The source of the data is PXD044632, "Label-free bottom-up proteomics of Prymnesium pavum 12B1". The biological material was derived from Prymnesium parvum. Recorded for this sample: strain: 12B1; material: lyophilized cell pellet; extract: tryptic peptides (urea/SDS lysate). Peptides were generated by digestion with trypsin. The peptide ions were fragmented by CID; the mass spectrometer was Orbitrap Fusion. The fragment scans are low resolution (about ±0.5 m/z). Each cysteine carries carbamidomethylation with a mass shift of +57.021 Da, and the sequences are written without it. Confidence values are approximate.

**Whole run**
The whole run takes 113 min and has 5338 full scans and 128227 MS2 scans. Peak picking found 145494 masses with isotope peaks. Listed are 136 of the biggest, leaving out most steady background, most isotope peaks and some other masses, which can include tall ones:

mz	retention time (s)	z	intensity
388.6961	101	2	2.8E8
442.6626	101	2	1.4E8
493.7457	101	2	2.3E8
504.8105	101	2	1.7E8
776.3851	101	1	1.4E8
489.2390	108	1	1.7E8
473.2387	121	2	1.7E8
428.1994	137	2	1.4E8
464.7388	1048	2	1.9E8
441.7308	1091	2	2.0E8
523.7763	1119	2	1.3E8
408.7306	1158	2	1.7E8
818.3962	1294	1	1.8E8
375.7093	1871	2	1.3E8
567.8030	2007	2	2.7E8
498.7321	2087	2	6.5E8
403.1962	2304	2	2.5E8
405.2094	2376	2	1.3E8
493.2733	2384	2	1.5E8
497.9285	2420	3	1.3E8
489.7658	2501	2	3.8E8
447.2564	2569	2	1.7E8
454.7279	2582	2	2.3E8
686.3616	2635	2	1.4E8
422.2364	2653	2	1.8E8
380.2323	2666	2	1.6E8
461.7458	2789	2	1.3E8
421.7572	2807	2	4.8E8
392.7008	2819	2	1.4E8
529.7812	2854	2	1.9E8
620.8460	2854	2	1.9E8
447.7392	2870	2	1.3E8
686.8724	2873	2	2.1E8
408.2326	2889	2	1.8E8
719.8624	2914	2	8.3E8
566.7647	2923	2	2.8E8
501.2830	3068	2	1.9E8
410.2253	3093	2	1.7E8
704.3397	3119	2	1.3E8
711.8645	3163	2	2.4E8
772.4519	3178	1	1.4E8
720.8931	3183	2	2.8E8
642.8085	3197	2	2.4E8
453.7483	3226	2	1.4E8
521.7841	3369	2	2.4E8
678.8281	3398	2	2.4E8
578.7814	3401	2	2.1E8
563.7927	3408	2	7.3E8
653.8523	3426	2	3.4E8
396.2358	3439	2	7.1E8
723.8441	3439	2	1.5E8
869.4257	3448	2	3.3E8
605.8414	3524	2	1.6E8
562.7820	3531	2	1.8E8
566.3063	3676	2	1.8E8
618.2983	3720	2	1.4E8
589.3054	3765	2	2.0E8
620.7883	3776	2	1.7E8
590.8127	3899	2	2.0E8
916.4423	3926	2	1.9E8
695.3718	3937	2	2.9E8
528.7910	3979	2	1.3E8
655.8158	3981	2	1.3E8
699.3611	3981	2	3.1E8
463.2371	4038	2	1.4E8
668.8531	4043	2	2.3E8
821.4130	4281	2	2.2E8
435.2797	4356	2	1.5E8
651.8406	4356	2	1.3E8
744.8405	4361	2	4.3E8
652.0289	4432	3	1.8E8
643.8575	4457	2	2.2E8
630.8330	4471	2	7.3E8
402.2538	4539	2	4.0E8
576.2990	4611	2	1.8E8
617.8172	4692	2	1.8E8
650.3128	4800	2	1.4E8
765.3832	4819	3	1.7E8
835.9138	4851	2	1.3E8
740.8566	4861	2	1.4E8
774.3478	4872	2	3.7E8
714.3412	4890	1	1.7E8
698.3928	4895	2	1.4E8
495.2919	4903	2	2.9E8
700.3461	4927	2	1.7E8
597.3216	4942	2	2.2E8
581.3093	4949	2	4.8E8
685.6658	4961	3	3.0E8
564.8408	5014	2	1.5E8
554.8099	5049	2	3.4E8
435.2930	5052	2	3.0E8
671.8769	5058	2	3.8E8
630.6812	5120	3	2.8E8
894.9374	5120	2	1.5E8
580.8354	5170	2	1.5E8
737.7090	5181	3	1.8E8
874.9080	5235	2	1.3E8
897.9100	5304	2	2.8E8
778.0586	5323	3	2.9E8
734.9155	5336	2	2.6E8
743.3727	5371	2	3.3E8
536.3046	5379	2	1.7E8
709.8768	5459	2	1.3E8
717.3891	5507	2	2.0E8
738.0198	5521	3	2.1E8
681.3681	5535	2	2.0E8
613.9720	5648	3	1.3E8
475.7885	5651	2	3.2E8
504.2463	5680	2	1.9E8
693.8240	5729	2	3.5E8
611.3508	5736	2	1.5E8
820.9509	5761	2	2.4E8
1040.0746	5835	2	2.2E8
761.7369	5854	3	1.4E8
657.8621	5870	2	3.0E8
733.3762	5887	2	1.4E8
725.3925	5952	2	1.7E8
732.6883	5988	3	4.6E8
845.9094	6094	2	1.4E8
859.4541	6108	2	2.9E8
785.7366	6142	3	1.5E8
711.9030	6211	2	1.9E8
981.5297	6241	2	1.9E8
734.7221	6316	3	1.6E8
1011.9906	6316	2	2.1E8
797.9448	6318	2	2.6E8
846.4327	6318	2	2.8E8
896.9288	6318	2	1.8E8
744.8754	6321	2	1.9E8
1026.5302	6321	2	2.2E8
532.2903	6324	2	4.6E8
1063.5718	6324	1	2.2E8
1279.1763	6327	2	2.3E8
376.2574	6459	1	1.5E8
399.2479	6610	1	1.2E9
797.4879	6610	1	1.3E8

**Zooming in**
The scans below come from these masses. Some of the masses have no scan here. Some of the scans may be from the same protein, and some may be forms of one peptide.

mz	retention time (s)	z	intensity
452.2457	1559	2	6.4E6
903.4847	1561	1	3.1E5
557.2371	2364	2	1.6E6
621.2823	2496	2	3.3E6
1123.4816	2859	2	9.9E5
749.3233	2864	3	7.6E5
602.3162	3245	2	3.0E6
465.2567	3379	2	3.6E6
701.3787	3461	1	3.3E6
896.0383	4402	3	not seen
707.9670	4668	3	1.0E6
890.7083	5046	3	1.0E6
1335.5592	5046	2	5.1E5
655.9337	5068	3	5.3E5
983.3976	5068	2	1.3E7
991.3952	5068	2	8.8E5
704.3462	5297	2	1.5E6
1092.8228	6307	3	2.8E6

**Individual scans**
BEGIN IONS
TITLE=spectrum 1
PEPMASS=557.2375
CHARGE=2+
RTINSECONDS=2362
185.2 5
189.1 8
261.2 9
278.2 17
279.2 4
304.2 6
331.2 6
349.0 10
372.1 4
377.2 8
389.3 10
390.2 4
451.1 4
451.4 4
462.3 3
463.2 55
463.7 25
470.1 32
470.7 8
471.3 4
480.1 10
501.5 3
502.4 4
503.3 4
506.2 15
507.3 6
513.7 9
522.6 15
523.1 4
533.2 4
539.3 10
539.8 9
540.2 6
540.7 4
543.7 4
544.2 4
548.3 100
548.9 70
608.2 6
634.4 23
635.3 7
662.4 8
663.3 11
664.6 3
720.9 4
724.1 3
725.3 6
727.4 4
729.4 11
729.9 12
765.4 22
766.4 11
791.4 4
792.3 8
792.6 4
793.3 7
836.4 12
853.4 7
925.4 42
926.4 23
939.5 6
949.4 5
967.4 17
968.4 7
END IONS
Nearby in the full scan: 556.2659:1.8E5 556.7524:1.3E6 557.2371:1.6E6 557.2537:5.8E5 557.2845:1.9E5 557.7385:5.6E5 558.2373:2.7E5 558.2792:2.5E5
Plausible peptides:
#1 STCMQEVMK (confidence 0.99)
Peak labels: [(548.3, "precursor-18(2+)"), (463.2, "y7(2+)"), (925.4, "y7"), (634.4, "y5"), (926.4, "y7 M+1"), (765.4, "y6"), (278.2, "y2"), (967.4, "b8"), (506.2, "y4"), (836.4, "b7"), (766.4, "y6 M+1"), (349.0, "b3"), (480.1, "b4"), (261.2, "y2-17"), (513.7, "y8(2+)"), (189.1, "b2"), (377.2, "y3"), (968.4, "b8 M+1"), (635.3, "y5 M+1"), (608.2, "b5"), (331.2, "b3-18"), (507.3, "y4 M+1"), (949.4, "b8-18")]

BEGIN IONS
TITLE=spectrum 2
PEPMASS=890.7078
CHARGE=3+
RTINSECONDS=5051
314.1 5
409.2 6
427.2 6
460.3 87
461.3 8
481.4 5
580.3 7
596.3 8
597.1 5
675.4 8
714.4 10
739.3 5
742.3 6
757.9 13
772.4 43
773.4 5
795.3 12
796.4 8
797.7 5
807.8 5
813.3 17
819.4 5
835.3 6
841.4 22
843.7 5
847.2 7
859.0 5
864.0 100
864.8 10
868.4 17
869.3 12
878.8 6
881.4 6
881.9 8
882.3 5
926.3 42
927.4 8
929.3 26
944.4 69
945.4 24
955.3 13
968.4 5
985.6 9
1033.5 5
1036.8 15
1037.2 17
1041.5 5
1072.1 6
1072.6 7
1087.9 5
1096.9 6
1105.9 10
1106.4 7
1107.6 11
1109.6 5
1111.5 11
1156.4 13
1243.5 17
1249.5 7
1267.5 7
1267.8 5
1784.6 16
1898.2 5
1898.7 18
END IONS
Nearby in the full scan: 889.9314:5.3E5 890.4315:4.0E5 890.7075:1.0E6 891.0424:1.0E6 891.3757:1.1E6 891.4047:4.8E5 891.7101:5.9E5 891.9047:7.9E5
Plausible peptides:
#1 FEATFGCMPDSPNCAVNPSQPSEK (confidence 0.99)
Peak labels: [(864.0, "y16(2+)"), (460.3, "y4"), (944.4, "b8"), (772.4, "y7"), (926.3, "b8-18"), (929.3, "y17(2+)"), (945.4, "b8 M+1"), (1898.7, "b17"), (813.3, "b7"), (868.4, "y8-18"), (1243.5, "b11"), (1784.6, "b16"), (1156.4, "b10"), (757.9, "y14(2+)"), (869.3, "y8-18 M+1"), (795.3, "b7-18"), (1111.5, "y20(2+)"), (1105.9, "b20(2+)"), (714.4, "y13(2+)"), (985.6, "y9"), (596.3, "b5"), (927.4, "b8-18 M+1"), (461.3, "y4 M+1"), (796.4, "b7-18 M+1"), (675.4, "y6"), (1096.9, "b20-18(2+)"), (968.4, "y9-17"), (807.8, "b14(2+)"), (1041.5, "b9"), (773.4, "y7 M+1")]

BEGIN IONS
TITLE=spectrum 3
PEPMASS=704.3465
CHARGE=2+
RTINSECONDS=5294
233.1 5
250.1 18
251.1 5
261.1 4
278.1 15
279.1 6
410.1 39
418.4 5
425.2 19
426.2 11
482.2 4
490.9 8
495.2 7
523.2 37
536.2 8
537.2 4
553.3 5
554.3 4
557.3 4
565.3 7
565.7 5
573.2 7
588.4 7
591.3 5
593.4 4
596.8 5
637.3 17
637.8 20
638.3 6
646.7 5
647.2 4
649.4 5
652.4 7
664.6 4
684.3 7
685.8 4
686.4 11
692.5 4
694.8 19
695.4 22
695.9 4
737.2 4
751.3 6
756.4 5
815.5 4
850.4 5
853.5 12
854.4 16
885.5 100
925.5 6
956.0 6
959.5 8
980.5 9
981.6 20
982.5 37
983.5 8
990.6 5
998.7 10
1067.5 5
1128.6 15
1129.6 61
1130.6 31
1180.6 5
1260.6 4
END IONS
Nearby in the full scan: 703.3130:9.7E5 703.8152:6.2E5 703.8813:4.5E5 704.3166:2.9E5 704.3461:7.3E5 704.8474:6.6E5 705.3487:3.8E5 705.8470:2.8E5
Plausible peptides:
#1 DFM(+15.99)IPAEGLAATR (confidence 0.99)
Peak labels: [(885.5, "y9"), (410.1, "b3"), (523.2, "b4"), (695.4, "precursor-18(2+)"), (981.6, "y10-17"), (1128.6, "y11-17"), (998.7, "y10"), (980.5, "y10-18"), (490.9, "y10-18(2+)"), (495.2, "a4"), (588.4, "y6"), (418.4, "y4"), (990.6, "b9")]

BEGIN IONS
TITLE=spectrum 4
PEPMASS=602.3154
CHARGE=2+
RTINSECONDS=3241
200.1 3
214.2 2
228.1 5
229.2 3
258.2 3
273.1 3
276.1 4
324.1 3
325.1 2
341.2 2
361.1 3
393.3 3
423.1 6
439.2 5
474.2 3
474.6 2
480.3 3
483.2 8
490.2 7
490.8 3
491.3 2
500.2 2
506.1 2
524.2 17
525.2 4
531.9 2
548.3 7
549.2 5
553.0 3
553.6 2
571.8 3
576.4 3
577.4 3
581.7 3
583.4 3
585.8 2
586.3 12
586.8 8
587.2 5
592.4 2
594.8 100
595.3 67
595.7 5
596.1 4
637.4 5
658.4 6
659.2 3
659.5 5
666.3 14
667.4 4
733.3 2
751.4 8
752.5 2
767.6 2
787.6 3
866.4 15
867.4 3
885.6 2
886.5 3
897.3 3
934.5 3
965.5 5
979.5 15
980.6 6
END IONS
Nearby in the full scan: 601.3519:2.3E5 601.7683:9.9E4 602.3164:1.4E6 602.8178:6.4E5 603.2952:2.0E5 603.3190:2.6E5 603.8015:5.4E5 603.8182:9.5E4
Plausible peptides: no reliable match

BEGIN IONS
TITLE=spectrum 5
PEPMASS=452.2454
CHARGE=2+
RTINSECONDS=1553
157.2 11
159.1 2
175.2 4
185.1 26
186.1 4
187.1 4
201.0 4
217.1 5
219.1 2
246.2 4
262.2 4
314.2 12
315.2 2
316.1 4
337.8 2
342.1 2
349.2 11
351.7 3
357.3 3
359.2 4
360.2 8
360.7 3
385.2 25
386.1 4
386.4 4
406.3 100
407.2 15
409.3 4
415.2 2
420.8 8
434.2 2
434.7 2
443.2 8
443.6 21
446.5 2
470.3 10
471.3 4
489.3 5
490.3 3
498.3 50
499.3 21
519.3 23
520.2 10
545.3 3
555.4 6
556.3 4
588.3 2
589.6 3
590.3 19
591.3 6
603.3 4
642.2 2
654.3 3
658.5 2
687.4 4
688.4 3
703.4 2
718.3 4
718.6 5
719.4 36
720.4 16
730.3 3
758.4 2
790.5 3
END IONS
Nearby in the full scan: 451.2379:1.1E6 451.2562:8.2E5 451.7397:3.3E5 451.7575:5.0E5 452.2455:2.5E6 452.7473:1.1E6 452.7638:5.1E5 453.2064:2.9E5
Plausible peptides:
#1 LAEAIGSSR (confidence 0.99)
Peak labels: [(406.3, "y4"), (498.3, "b5"), (719.4, "y7"), (185.1, "b2"), (385.2, "b4"), (519.3, "y5"), (499.3, "b5 M+1"), (590.3, "y6"), (720.4, "y7 M+1"), (407.2, "y4 M+1"), (314.2, "b3"), (157.2, "a2"), (349.2, "y3"), (470.3, "a5"), (520.2, "y5 M+1"), (555.4, "b6"), (591.3, "y6 M+1"), (175.2, "y1"), (386.1, "b4 M+1"), (262.2, "y2"), (790.5, "y8"), (357.3, "a4")]

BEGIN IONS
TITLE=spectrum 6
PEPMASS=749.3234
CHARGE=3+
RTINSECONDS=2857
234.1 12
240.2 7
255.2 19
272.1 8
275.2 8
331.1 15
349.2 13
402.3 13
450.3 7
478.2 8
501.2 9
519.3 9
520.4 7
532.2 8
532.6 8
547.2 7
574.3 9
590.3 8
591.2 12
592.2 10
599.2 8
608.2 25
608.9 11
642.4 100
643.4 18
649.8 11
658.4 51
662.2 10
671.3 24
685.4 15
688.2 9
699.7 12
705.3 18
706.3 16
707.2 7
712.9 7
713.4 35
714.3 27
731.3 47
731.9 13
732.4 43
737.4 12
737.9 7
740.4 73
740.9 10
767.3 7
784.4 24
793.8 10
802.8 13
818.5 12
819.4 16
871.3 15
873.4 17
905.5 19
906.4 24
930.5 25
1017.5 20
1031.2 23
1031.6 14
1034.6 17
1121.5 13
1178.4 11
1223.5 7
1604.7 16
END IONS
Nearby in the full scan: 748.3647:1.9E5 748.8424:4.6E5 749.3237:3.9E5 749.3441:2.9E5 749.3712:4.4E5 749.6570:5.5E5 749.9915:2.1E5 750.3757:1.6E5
Plausible peptides:
#1 IGESGGPGESCPTSGCAPPVDSK (confidence 0.99)
Peak labels: [(642.4, "y6"), (658.4, "b14(2+)"), (731.3, "y14(2+)"), (713.4, "y7"), (930.5, "y9"), (608.2, "y12(2+)"), (784.4, "b9"), (1017.5, "y10"), (643.4, "y6 M+1"), (873.4, "y8"), (1604.7, "b17"), (331.1, "y3-18"), (871.3, "b10"), (802.8, "b17(2+)"), (349.2, "y3"), (234.1, "y2"), (649.8, "b14-18(2+)"), (501.2, "b6"), (688.2, "y13(2+)"), (272.1, "a3")]

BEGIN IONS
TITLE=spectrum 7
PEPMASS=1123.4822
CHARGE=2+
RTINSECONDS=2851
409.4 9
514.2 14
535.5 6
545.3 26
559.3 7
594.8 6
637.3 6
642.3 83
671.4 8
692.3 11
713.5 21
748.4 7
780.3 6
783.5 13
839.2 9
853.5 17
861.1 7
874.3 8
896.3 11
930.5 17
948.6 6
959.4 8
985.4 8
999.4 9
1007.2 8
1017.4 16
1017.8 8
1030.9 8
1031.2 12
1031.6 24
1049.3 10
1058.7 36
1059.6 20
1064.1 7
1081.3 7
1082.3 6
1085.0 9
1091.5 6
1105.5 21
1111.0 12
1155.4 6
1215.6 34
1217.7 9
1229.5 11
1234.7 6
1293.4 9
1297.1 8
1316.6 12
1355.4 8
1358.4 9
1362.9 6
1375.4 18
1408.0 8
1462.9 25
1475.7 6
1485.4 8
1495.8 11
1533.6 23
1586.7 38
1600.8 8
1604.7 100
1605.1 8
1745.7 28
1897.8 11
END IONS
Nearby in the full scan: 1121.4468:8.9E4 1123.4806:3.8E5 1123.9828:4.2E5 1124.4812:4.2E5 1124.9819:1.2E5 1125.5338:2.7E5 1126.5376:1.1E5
Same neutral mass as scan 6, at another charge and at about the same time. Shared peaks include that scan's b17, y6, y7, y9 and y10.
Plausible peptides:
#1 IGESGGPGESCPTSGCAPPVDSK (confidence 0.99)
Peak labels: [(1604.7, "b17"), (642.3, "y6"), (1586.7, "b17-18"), (1215.6, "y12"), (1745.7, "y17"), (545.3, "y5"), (1533.6, "b16"), (713.5, "y7"), (930.5, "y9"), (853.5, "b10-18"), (1017.4, "y10"), (1316.6, "b14"), (1229.5, "b13"), (1897.8, "b20"), (637.3, "b8-18")]

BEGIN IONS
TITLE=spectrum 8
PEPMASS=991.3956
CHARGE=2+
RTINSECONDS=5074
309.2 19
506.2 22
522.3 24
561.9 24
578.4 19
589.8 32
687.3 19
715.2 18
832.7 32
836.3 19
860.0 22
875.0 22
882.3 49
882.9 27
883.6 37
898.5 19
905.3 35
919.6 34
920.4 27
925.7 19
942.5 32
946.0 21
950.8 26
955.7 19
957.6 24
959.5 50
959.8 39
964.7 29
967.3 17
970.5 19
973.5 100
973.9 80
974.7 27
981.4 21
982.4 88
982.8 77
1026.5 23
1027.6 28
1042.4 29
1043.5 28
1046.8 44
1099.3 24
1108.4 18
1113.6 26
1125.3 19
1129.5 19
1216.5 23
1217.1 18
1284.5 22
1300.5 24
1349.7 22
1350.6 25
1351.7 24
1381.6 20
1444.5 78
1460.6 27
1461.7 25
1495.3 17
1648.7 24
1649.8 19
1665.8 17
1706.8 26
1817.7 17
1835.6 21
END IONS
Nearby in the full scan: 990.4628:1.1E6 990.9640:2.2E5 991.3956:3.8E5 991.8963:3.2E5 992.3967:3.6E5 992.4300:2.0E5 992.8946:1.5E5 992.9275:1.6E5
Plausible peptides:
#1 MSVGFCGNSTCM(+15.99)QEVMK (confidence 0.85)
#2 M(+15.99)SVGFCGNSTCMQEVMK (confidence 0.05)
#3 MSVGFCGNSTCMQEVM(+15.99)K (confidence 0.05)
Peak labels (top candidate): [(982.4, "precursor-18(2+)"), (882.3, "y15(2+)"), (832.7, "y14(2+)"), (1042.4, "y8"), (1460.6, "y12"), (1461.7, "y12 M+1"), (522.3, "b5"), (1300.5, "y11"), (506.2, "y4"), (1835.6, "b16"), (836.3, "b8-17"), (1129.5, "y9"), (1817.7, "b16-18")]

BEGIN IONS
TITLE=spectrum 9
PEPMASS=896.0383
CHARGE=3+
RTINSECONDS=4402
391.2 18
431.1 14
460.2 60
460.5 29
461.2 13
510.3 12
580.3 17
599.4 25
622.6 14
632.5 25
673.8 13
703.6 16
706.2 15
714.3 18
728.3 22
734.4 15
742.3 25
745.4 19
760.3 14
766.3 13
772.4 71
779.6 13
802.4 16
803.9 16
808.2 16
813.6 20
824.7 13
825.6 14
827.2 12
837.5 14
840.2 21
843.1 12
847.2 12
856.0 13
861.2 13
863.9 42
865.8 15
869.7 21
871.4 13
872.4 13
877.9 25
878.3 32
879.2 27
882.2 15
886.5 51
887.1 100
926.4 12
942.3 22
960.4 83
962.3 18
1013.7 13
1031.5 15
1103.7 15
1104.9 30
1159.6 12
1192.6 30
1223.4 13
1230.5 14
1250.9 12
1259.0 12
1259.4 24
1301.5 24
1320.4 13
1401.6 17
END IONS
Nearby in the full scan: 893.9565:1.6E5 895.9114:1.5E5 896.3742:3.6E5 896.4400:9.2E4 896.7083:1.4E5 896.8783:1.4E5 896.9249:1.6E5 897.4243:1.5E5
Against scan 2, this peptide measures about 15.99 Da heavier. Recurring here: that scan's y4, y7, y13(2+) and y16(2+). Shifted by that mass: that scan's b8 to 960.4, b11 to 1259.4.
Plausible peptides:
#1 FEATFGCM(+15.99)PDSPNCAVNPSQPSEK (confidence 0.90)
Peak labels: [(960.4, "b8"), (772.4, "y7"), (460.2, "y4"), (886.5, "y8"), (863.9, "y16(2+)"), (1104.9, "b20-18(2+)"), (1259.4, "b11"), (942.3, "b8-18"), (714.3, "y13(2+)"), (431.1, "b4-18")]

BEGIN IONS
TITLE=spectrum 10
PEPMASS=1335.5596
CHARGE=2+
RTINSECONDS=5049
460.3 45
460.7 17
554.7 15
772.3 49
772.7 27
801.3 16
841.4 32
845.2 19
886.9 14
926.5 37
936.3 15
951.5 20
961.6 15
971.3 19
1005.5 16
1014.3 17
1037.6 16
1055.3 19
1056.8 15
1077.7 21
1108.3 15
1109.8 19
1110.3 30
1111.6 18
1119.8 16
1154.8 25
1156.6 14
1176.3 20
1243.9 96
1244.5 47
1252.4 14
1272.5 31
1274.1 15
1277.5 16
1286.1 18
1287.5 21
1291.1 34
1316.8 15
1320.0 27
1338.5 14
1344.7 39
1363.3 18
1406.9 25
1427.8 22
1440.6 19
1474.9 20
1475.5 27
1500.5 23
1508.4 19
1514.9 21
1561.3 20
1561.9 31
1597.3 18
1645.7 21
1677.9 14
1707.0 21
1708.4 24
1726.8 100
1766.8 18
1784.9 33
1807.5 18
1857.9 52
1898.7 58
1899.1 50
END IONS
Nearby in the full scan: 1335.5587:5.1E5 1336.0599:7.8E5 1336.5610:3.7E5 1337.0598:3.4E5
Same neutral mass as scan 2, at another charge and at about the same time. The peaks in common include that scan's b10, b16, b17, y4, y7 and y20(2+).
Plausible peptides:
#1 FEATFGCMPDSPNCAVNPSQPSEK (confidence 0.90)
Peak labels: [(1726.8, "y16"), (1898.7, "b17"), (1857.9, "y17"), (772.3, "y7"), (460.3, "y4"), (926.5, "b8-18"), (1784.9, "b16"), (1427.8, "y13"), (1514.9, "y14"), (1766.8, "b16-18"), (1111.6, "y20(2+)"), (1056.8, "y10"), (1156.6, "b10")]

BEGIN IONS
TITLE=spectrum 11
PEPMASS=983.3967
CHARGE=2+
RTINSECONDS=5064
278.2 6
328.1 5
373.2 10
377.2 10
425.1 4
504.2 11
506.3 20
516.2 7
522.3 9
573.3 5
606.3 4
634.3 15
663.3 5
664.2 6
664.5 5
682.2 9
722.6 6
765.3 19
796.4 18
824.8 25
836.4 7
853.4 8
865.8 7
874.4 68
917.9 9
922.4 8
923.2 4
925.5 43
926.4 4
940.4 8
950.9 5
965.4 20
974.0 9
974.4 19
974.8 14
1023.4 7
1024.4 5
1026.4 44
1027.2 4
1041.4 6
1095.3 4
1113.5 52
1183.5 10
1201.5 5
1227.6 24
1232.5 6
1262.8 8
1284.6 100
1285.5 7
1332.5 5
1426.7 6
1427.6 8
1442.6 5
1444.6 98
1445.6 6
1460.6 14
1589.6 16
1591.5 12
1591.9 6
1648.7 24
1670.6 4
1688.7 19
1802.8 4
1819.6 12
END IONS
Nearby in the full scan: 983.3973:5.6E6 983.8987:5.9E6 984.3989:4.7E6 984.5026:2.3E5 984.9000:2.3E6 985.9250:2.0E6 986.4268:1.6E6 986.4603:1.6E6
Against scan 8, this peptide measures about 16.00 Da lighter. Recurring here: scan 8's b5 and y4. Moved by the same mass: that scan's b16 to 1819.6, y8 to 1026.4, y9 to 1113.5, y11 to 1284.6, y12 to 1444.6.
Plausible peptides:
#1 MSVGFCGNSTCMQEVMK (confidence 0.99)
Peak labels: [(1284.6, "y11"), (1444.6, "y12"), (874.4, "y15(2+)"), (1113.5, "y9"), (1026.4, "y8"), (925.5, "y7"), (824.8, "y14(2+)"), (1227.6, "y10"), (1648.7, "y14"), (506.3, "y4"), (974.4, "precursor-18(2+)"), (765.3, "y6"), (1688.7, "b15"), (796.4, "y13(2+)"), (1589.6, "b14"), (634.3, "y5"), (1460.6, "b13"), (1819.6, "b16"), (1591.5, "y13"), (504.2, "b5-18"), (377.2, "y3"), (1183.5, "b11-18"), (682.2, "b6"), (917.9, "y16(2+)"), (522.3, "b5"), (853.4, "b8"), (1427.6, "y12-17"), (922.4, "b9-18"), (940.4, "b9"), (1023.4, "b10-18"), (1285.5, "y11 M+1"), (836.4, "b8-17"), (1445.6, "y12 M+1"), (1041.4, "b10"), (278.2, "y2"), (1426.7, "y12-18"), (664.2, "b6-18"), (1332.5, "b12"), (1201.5, "b11"), (1442.6, "b13-18"), (923.2, "b9-18 M+1"), (1670.6, "b15-18"), (1802.8, "b16-17"), (926.4, "y7 M+1")]

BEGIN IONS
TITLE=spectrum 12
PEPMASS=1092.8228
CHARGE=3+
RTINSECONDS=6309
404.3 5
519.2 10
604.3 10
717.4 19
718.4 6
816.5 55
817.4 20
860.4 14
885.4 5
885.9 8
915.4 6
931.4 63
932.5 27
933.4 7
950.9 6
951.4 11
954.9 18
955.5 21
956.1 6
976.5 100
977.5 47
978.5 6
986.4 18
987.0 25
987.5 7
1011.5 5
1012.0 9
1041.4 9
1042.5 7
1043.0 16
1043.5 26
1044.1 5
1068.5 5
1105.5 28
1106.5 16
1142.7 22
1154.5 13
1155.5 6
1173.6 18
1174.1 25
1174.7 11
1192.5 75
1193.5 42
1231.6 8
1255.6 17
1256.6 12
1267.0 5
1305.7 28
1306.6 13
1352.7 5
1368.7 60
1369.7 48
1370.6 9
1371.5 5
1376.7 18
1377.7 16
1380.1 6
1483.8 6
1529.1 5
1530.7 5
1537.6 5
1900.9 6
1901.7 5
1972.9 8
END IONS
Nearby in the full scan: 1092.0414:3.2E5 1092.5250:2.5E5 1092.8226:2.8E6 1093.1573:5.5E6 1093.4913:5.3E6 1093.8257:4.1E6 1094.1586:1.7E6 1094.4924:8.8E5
Plausible peptides:
#1 VAVEGECDAPNLIDCSGLALSECPAEDSLGK (confidence 0.99)
Peak labels: [(976.5, "y9"), (1192.5, "y11"), (931.4, "b9"), (1368.7, "b13"), (816.5, "y8"), (1369.7, "b13 M+1"), (977.5, "y9 M+1"), (1193.5, "y11 M+1"), (1305.7, "y12"), (1105.5, "y10"), (932.5, "b9 M+1"), (717.4, "a7"), (986.4, "b19(2+)"), (1376.7, "y13"), (954.9, "y18(2+)"), (1173.6, "y22(2+)"), (1255.6, "b12"), (1377.7, "y13 M+1"), (1043.0, "b20(2+)"), (1106.5, "y10 M+1"), (860.4, "b8"), (1306.6, "y12 M+1"), (1256.6, "b12 M+1"), (951.4, "b18(2+)"), (519.2, "y5"), (1012.0, "y19(2+)"), (1483.8, "b14"), (1900.9, "b18"), (1267.0, "y24(2+)"), (404.3, "y4"), (885.4, "b17-18(2+)"), (1901.7, "b18 M+1"), (1068.5, "y20(2+)")]

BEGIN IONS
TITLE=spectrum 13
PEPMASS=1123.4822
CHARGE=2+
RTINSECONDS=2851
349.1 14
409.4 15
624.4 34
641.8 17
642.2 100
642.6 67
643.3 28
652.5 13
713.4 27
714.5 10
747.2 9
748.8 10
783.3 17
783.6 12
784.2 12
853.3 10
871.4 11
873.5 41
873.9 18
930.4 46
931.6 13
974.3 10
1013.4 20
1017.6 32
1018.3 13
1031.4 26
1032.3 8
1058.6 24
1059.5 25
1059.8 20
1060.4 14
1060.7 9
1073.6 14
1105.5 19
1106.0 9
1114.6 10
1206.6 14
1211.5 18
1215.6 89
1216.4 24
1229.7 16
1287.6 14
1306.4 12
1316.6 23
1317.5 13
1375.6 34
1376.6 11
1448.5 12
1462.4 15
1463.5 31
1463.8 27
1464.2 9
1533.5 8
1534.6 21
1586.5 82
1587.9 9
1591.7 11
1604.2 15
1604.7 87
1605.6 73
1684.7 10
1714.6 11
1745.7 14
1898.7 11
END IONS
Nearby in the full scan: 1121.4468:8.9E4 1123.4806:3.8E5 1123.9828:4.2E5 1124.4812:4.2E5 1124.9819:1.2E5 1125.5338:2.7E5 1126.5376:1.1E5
The same precursor as scan 7 and at about the same time. The peaks in common include that scan's b16, b17, y6, y7, y9, y10, y12 and y17.
Plausible peptides:
#1 IGESGGPGESCPTSGCAPPVDSK (confidence 0.99)
Peak labels: [(642.2, "y6"), (1215.6, "y12"), (1604.7, "b17"), (1605.6, "b17 M+1"), (930.4, "y9"), (873.5, "y8"), (1375.6, "y13"), (624.4, "y6-18"), (1017.6, "y10"), (713.4, "y7"), (1031.4, "b11"), (1216.4, "y12 M+1"), (1316.6, "b14"), (1013.4, "b11-18"), (873.9, "y17(2+)"), (1211.5, "b13-18"), (349.1, "y3"), (1745.7, "y17"), (931.6, "y9 M+1"), (1317.5, "b14 M+1"), (1591.7, "y15"), (871.4, "b10"), (1376.6, "y13 M+1"), (1114.6, "precursor-18(2+)"), (714.5, "y7 M+1"), (1533.5, "b16"), (1032.3, "b11 M+1")]

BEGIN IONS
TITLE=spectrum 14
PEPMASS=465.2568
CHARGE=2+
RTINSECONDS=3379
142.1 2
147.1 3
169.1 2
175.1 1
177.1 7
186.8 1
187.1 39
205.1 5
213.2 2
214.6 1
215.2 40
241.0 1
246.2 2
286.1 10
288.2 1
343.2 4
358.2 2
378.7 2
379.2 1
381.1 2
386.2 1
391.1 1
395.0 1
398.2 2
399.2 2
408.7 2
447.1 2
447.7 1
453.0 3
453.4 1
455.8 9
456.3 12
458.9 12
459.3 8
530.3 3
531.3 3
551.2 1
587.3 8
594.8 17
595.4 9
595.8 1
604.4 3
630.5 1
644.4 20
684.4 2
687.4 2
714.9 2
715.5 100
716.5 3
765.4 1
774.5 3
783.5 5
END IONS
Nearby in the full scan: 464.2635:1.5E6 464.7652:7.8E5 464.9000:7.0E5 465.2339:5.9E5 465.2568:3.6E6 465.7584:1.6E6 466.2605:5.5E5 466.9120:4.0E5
Plausible peptides:
#1 DVAGPMLVK (confidence 0.98)
Peak labels: [(715.5, "y7"), (215.2, "b2"), (187.1, "a2"), (644.4, "y6"), (456.3, "precursor-18(2+)"), (286.1, "b3"), (587.3, "y5"), (783.5, "b8"), (343.2, "b4"), (147.1, "y1"), (716.5, "y7 M+1"), (684.4, "b7"), (246.2, "y2"), (358.2, "y7(2+)")]

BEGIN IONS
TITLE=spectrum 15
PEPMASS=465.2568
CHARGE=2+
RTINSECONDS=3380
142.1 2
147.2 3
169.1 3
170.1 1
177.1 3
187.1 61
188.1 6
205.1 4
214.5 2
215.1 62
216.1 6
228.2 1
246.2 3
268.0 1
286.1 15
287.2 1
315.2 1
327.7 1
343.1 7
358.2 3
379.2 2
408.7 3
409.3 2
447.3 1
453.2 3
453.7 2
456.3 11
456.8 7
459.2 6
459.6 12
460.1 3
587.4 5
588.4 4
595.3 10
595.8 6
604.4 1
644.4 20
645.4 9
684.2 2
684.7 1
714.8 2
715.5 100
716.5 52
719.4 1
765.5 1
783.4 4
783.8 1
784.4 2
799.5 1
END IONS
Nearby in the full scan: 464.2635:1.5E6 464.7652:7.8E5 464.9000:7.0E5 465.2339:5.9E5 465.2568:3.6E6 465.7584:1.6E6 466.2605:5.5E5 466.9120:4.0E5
Same precursor as scan 14 and at about the same time. The peaks in common include scan 14's b4, b8, y1, y2, y5, y6, y7 and y7(2+).
Plausible peptides:
#1 DVAGPMLVK (confidence 0.99)
Peak labels: [(715.5, "y7"), (215.1, "b2"), (187.1, "a2"), (716.5, "y7 M+1"), (644.4, "y6"), (286.1, "b3"), (456.3, "precursor-18(2+)"), (645.4, "y6 M+1"), (343.1, "b4"), (587.4, "y5"), (783.4, "b8"), (147.2, "y1"), (246.2, "y2"), (358.2, "y7(2+)")]

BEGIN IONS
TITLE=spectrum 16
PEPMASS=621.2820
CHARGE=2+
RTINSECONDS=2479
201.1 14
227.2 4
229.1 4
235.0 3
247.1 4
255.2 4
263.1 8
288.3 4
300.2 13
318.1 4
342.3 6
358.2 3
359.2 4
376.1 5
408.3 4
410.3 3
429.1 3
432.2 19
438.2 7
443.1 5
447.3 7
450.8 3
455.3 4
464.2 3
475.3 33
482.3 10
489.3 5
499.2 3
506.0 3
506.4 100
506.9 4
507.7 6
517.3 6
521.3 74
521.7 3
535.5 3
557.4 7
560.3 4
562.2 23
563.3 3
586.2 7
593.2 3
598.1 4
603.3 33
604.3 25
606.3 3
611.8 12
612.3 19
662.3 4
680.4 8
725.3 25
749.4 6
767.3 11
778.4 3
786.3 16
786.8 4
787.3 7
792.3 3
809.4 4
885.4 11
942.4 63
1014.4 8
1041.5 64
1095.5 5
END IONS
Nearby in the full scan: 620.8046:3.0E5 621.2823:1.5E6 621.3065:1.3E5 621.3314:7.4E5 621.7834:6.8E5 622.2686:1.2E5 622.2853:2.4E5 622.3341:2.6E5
Plausible peptides:
#1 TVVGCYSPCAK (confidence 0.99)
Peak labels: [(521.3, "y9(2+)"), (1041.5, "y9"), (942.4, "y8"), (475.3, "y4"), (725.3, "y6"), (562.2, "y5"), (612.3, "precursor-18(2+)"), (201.1, "b2"), (300.2, "b3"), (885.4, "y7"), (767.3, "b7"), (680.4, "b6"), (749.4, "b7-18"), (517.3, "b5"), (1095.5, "b10"), (662.3, "b6-18"), (499.2, "b5-18"), (563.3, "y5 M+1")]

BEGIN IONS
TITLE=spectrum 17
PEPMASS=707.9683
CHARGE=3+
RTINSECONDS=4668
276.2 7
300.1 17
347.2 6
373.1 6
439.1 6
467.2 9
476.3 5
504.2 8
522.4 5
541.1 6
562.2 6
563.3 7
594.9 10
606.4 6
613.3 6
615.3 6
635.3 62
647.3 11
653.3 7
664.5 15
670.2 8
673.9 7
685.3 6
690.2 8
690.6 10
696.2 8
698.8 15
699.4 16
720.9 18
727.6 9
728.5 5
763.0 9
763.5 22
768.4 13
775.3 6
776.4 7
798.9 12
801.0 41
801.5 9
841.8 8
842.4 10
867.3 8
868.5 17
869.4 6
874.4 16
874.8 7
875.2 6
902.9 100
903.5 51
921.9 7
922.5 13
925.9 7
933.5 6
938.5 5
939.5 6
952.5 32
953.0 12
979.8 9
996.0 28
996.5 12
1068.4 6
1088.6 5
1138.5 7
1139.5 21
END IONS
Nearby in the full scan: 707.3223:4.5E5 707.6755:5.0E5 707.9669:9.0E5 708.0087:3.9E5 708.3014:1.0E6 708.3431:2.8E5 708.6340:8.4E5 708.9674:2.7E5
Compared with scan 11, this peptide measures about 156.10 Da heavier. Recurring here: that scan's b5. Moved by the same mass, divided by the ion's charge: that scan's y13(2+) to 874.4 (y14(2+) here), y14(2+) to 902.9 (y15(2+) here), y15(2+) to 952.5 (y16(2+) here), y16(2+) to 996.0 (y17(2+) here).
Plausible peptides:
#1 MSVGFCGNSTCMQEVMKR (confidence 0.99)
Peak labels: [(902.9, "y15(2+)"), (635.3, "y10(2+)"), (801.0, "y13(2+)"), (952.5, "y16(2+)"), (996.0, "y17(2+)"), (720.9, "y12(2+)"), (300.1, "b3-18"), (874.4, "y14(2+)"), (504.2, "b5-18"), (522.4, "b5")]

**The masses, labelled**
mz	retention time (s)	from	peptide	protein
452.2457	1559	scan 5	LAEAIGSSR	DJ-1/PfpI domain-containing protein (A0AB34IGT6)
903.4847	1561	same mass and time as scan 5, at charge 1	LAEAIGSSR	DJ-1/PfpI domain-containing protein (A0AB34IGT6)
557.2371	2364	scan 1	STCMQEVMK	Tubulin beta chain (A0AB34ILT0)
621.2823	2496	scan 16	TVVGCYSPCAK	Cellulase (A0AB34JRP6)
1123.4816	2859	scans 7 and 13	IGESGGPGESCPTSGCAPPVDSK	Cellulase (A0AB34JRP6)
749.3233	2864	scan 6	IGESGGPGESCPTSGCAPPVDSK	Cellulase (A0AB34JRP6)
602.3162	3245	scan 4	unknown	-
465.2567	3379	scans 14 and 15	DVAGPMLVK	DJ-1/PfpI domain-containing protein (A0AB34IGT6)
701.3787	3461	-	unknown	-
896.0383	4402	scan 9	FEATFGCM(+15.99)PDSPNCAVNPSQPSEK	Cellulase (A0AB34JRP6)
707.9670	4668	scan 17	MSVGFCGNSTCMQEVMKR	Tubulin beta chain (A0AB34ILT0)
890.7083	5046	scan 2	FEATFGCMPDSPNCAVNPSQPSEK	Cellulase (A0AB34JRP6)
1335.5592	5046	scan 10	FEATFGCMPDSPNCAVNPSQPSEK	Cellulase (A0AB34JRP6)
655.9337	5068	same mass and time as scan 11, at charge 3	MSVGFCGNSTCMQEVMK	Tubulin beta chain (A0AB34ILT0)
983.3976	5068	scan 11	MSVGFCGNSTCMQEVMK	Tubulin beta chain (A0AB34ILT0)
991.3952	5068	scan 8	MSVGFCGNSTCM(+15.99)QEVMK (site uncertain)	Tubulin beta chain (A0AB34ILT0)
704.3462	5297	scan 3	DFM(+15.99)IPAEGLAATR	Cellulase (A0AB34JRP6)
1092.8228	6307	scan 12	VAVEGECDAPNLIDCSGLALSECPAEDSLGK	Cellulase (A0AB34JRP6)

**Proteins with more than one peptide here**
- Scans 1, 8, 11 and 17: 3 peptides of Tubulin beta chain (AB1Y20_011413, A0AB34ILT0). These scans cover residues 363-380 of its 444 residues.
- Scans 2, 3, 6, 7, 9, 10, 12, 13 and 16: 5 peptides of Cellulase (AB1Y20_019699, A0AB34JRP6). These scans cover residues 104-116, 132-178, 199-229 and 246-256 of its 339 residues.
- Scans 5, 14 and 15: 2 peptides of DJ-1/PfpI domain-containing protein (AB1Y20_013795, A0AB34IGT6). These scans cover residues 131-139 and 181-189 of its 189 residues.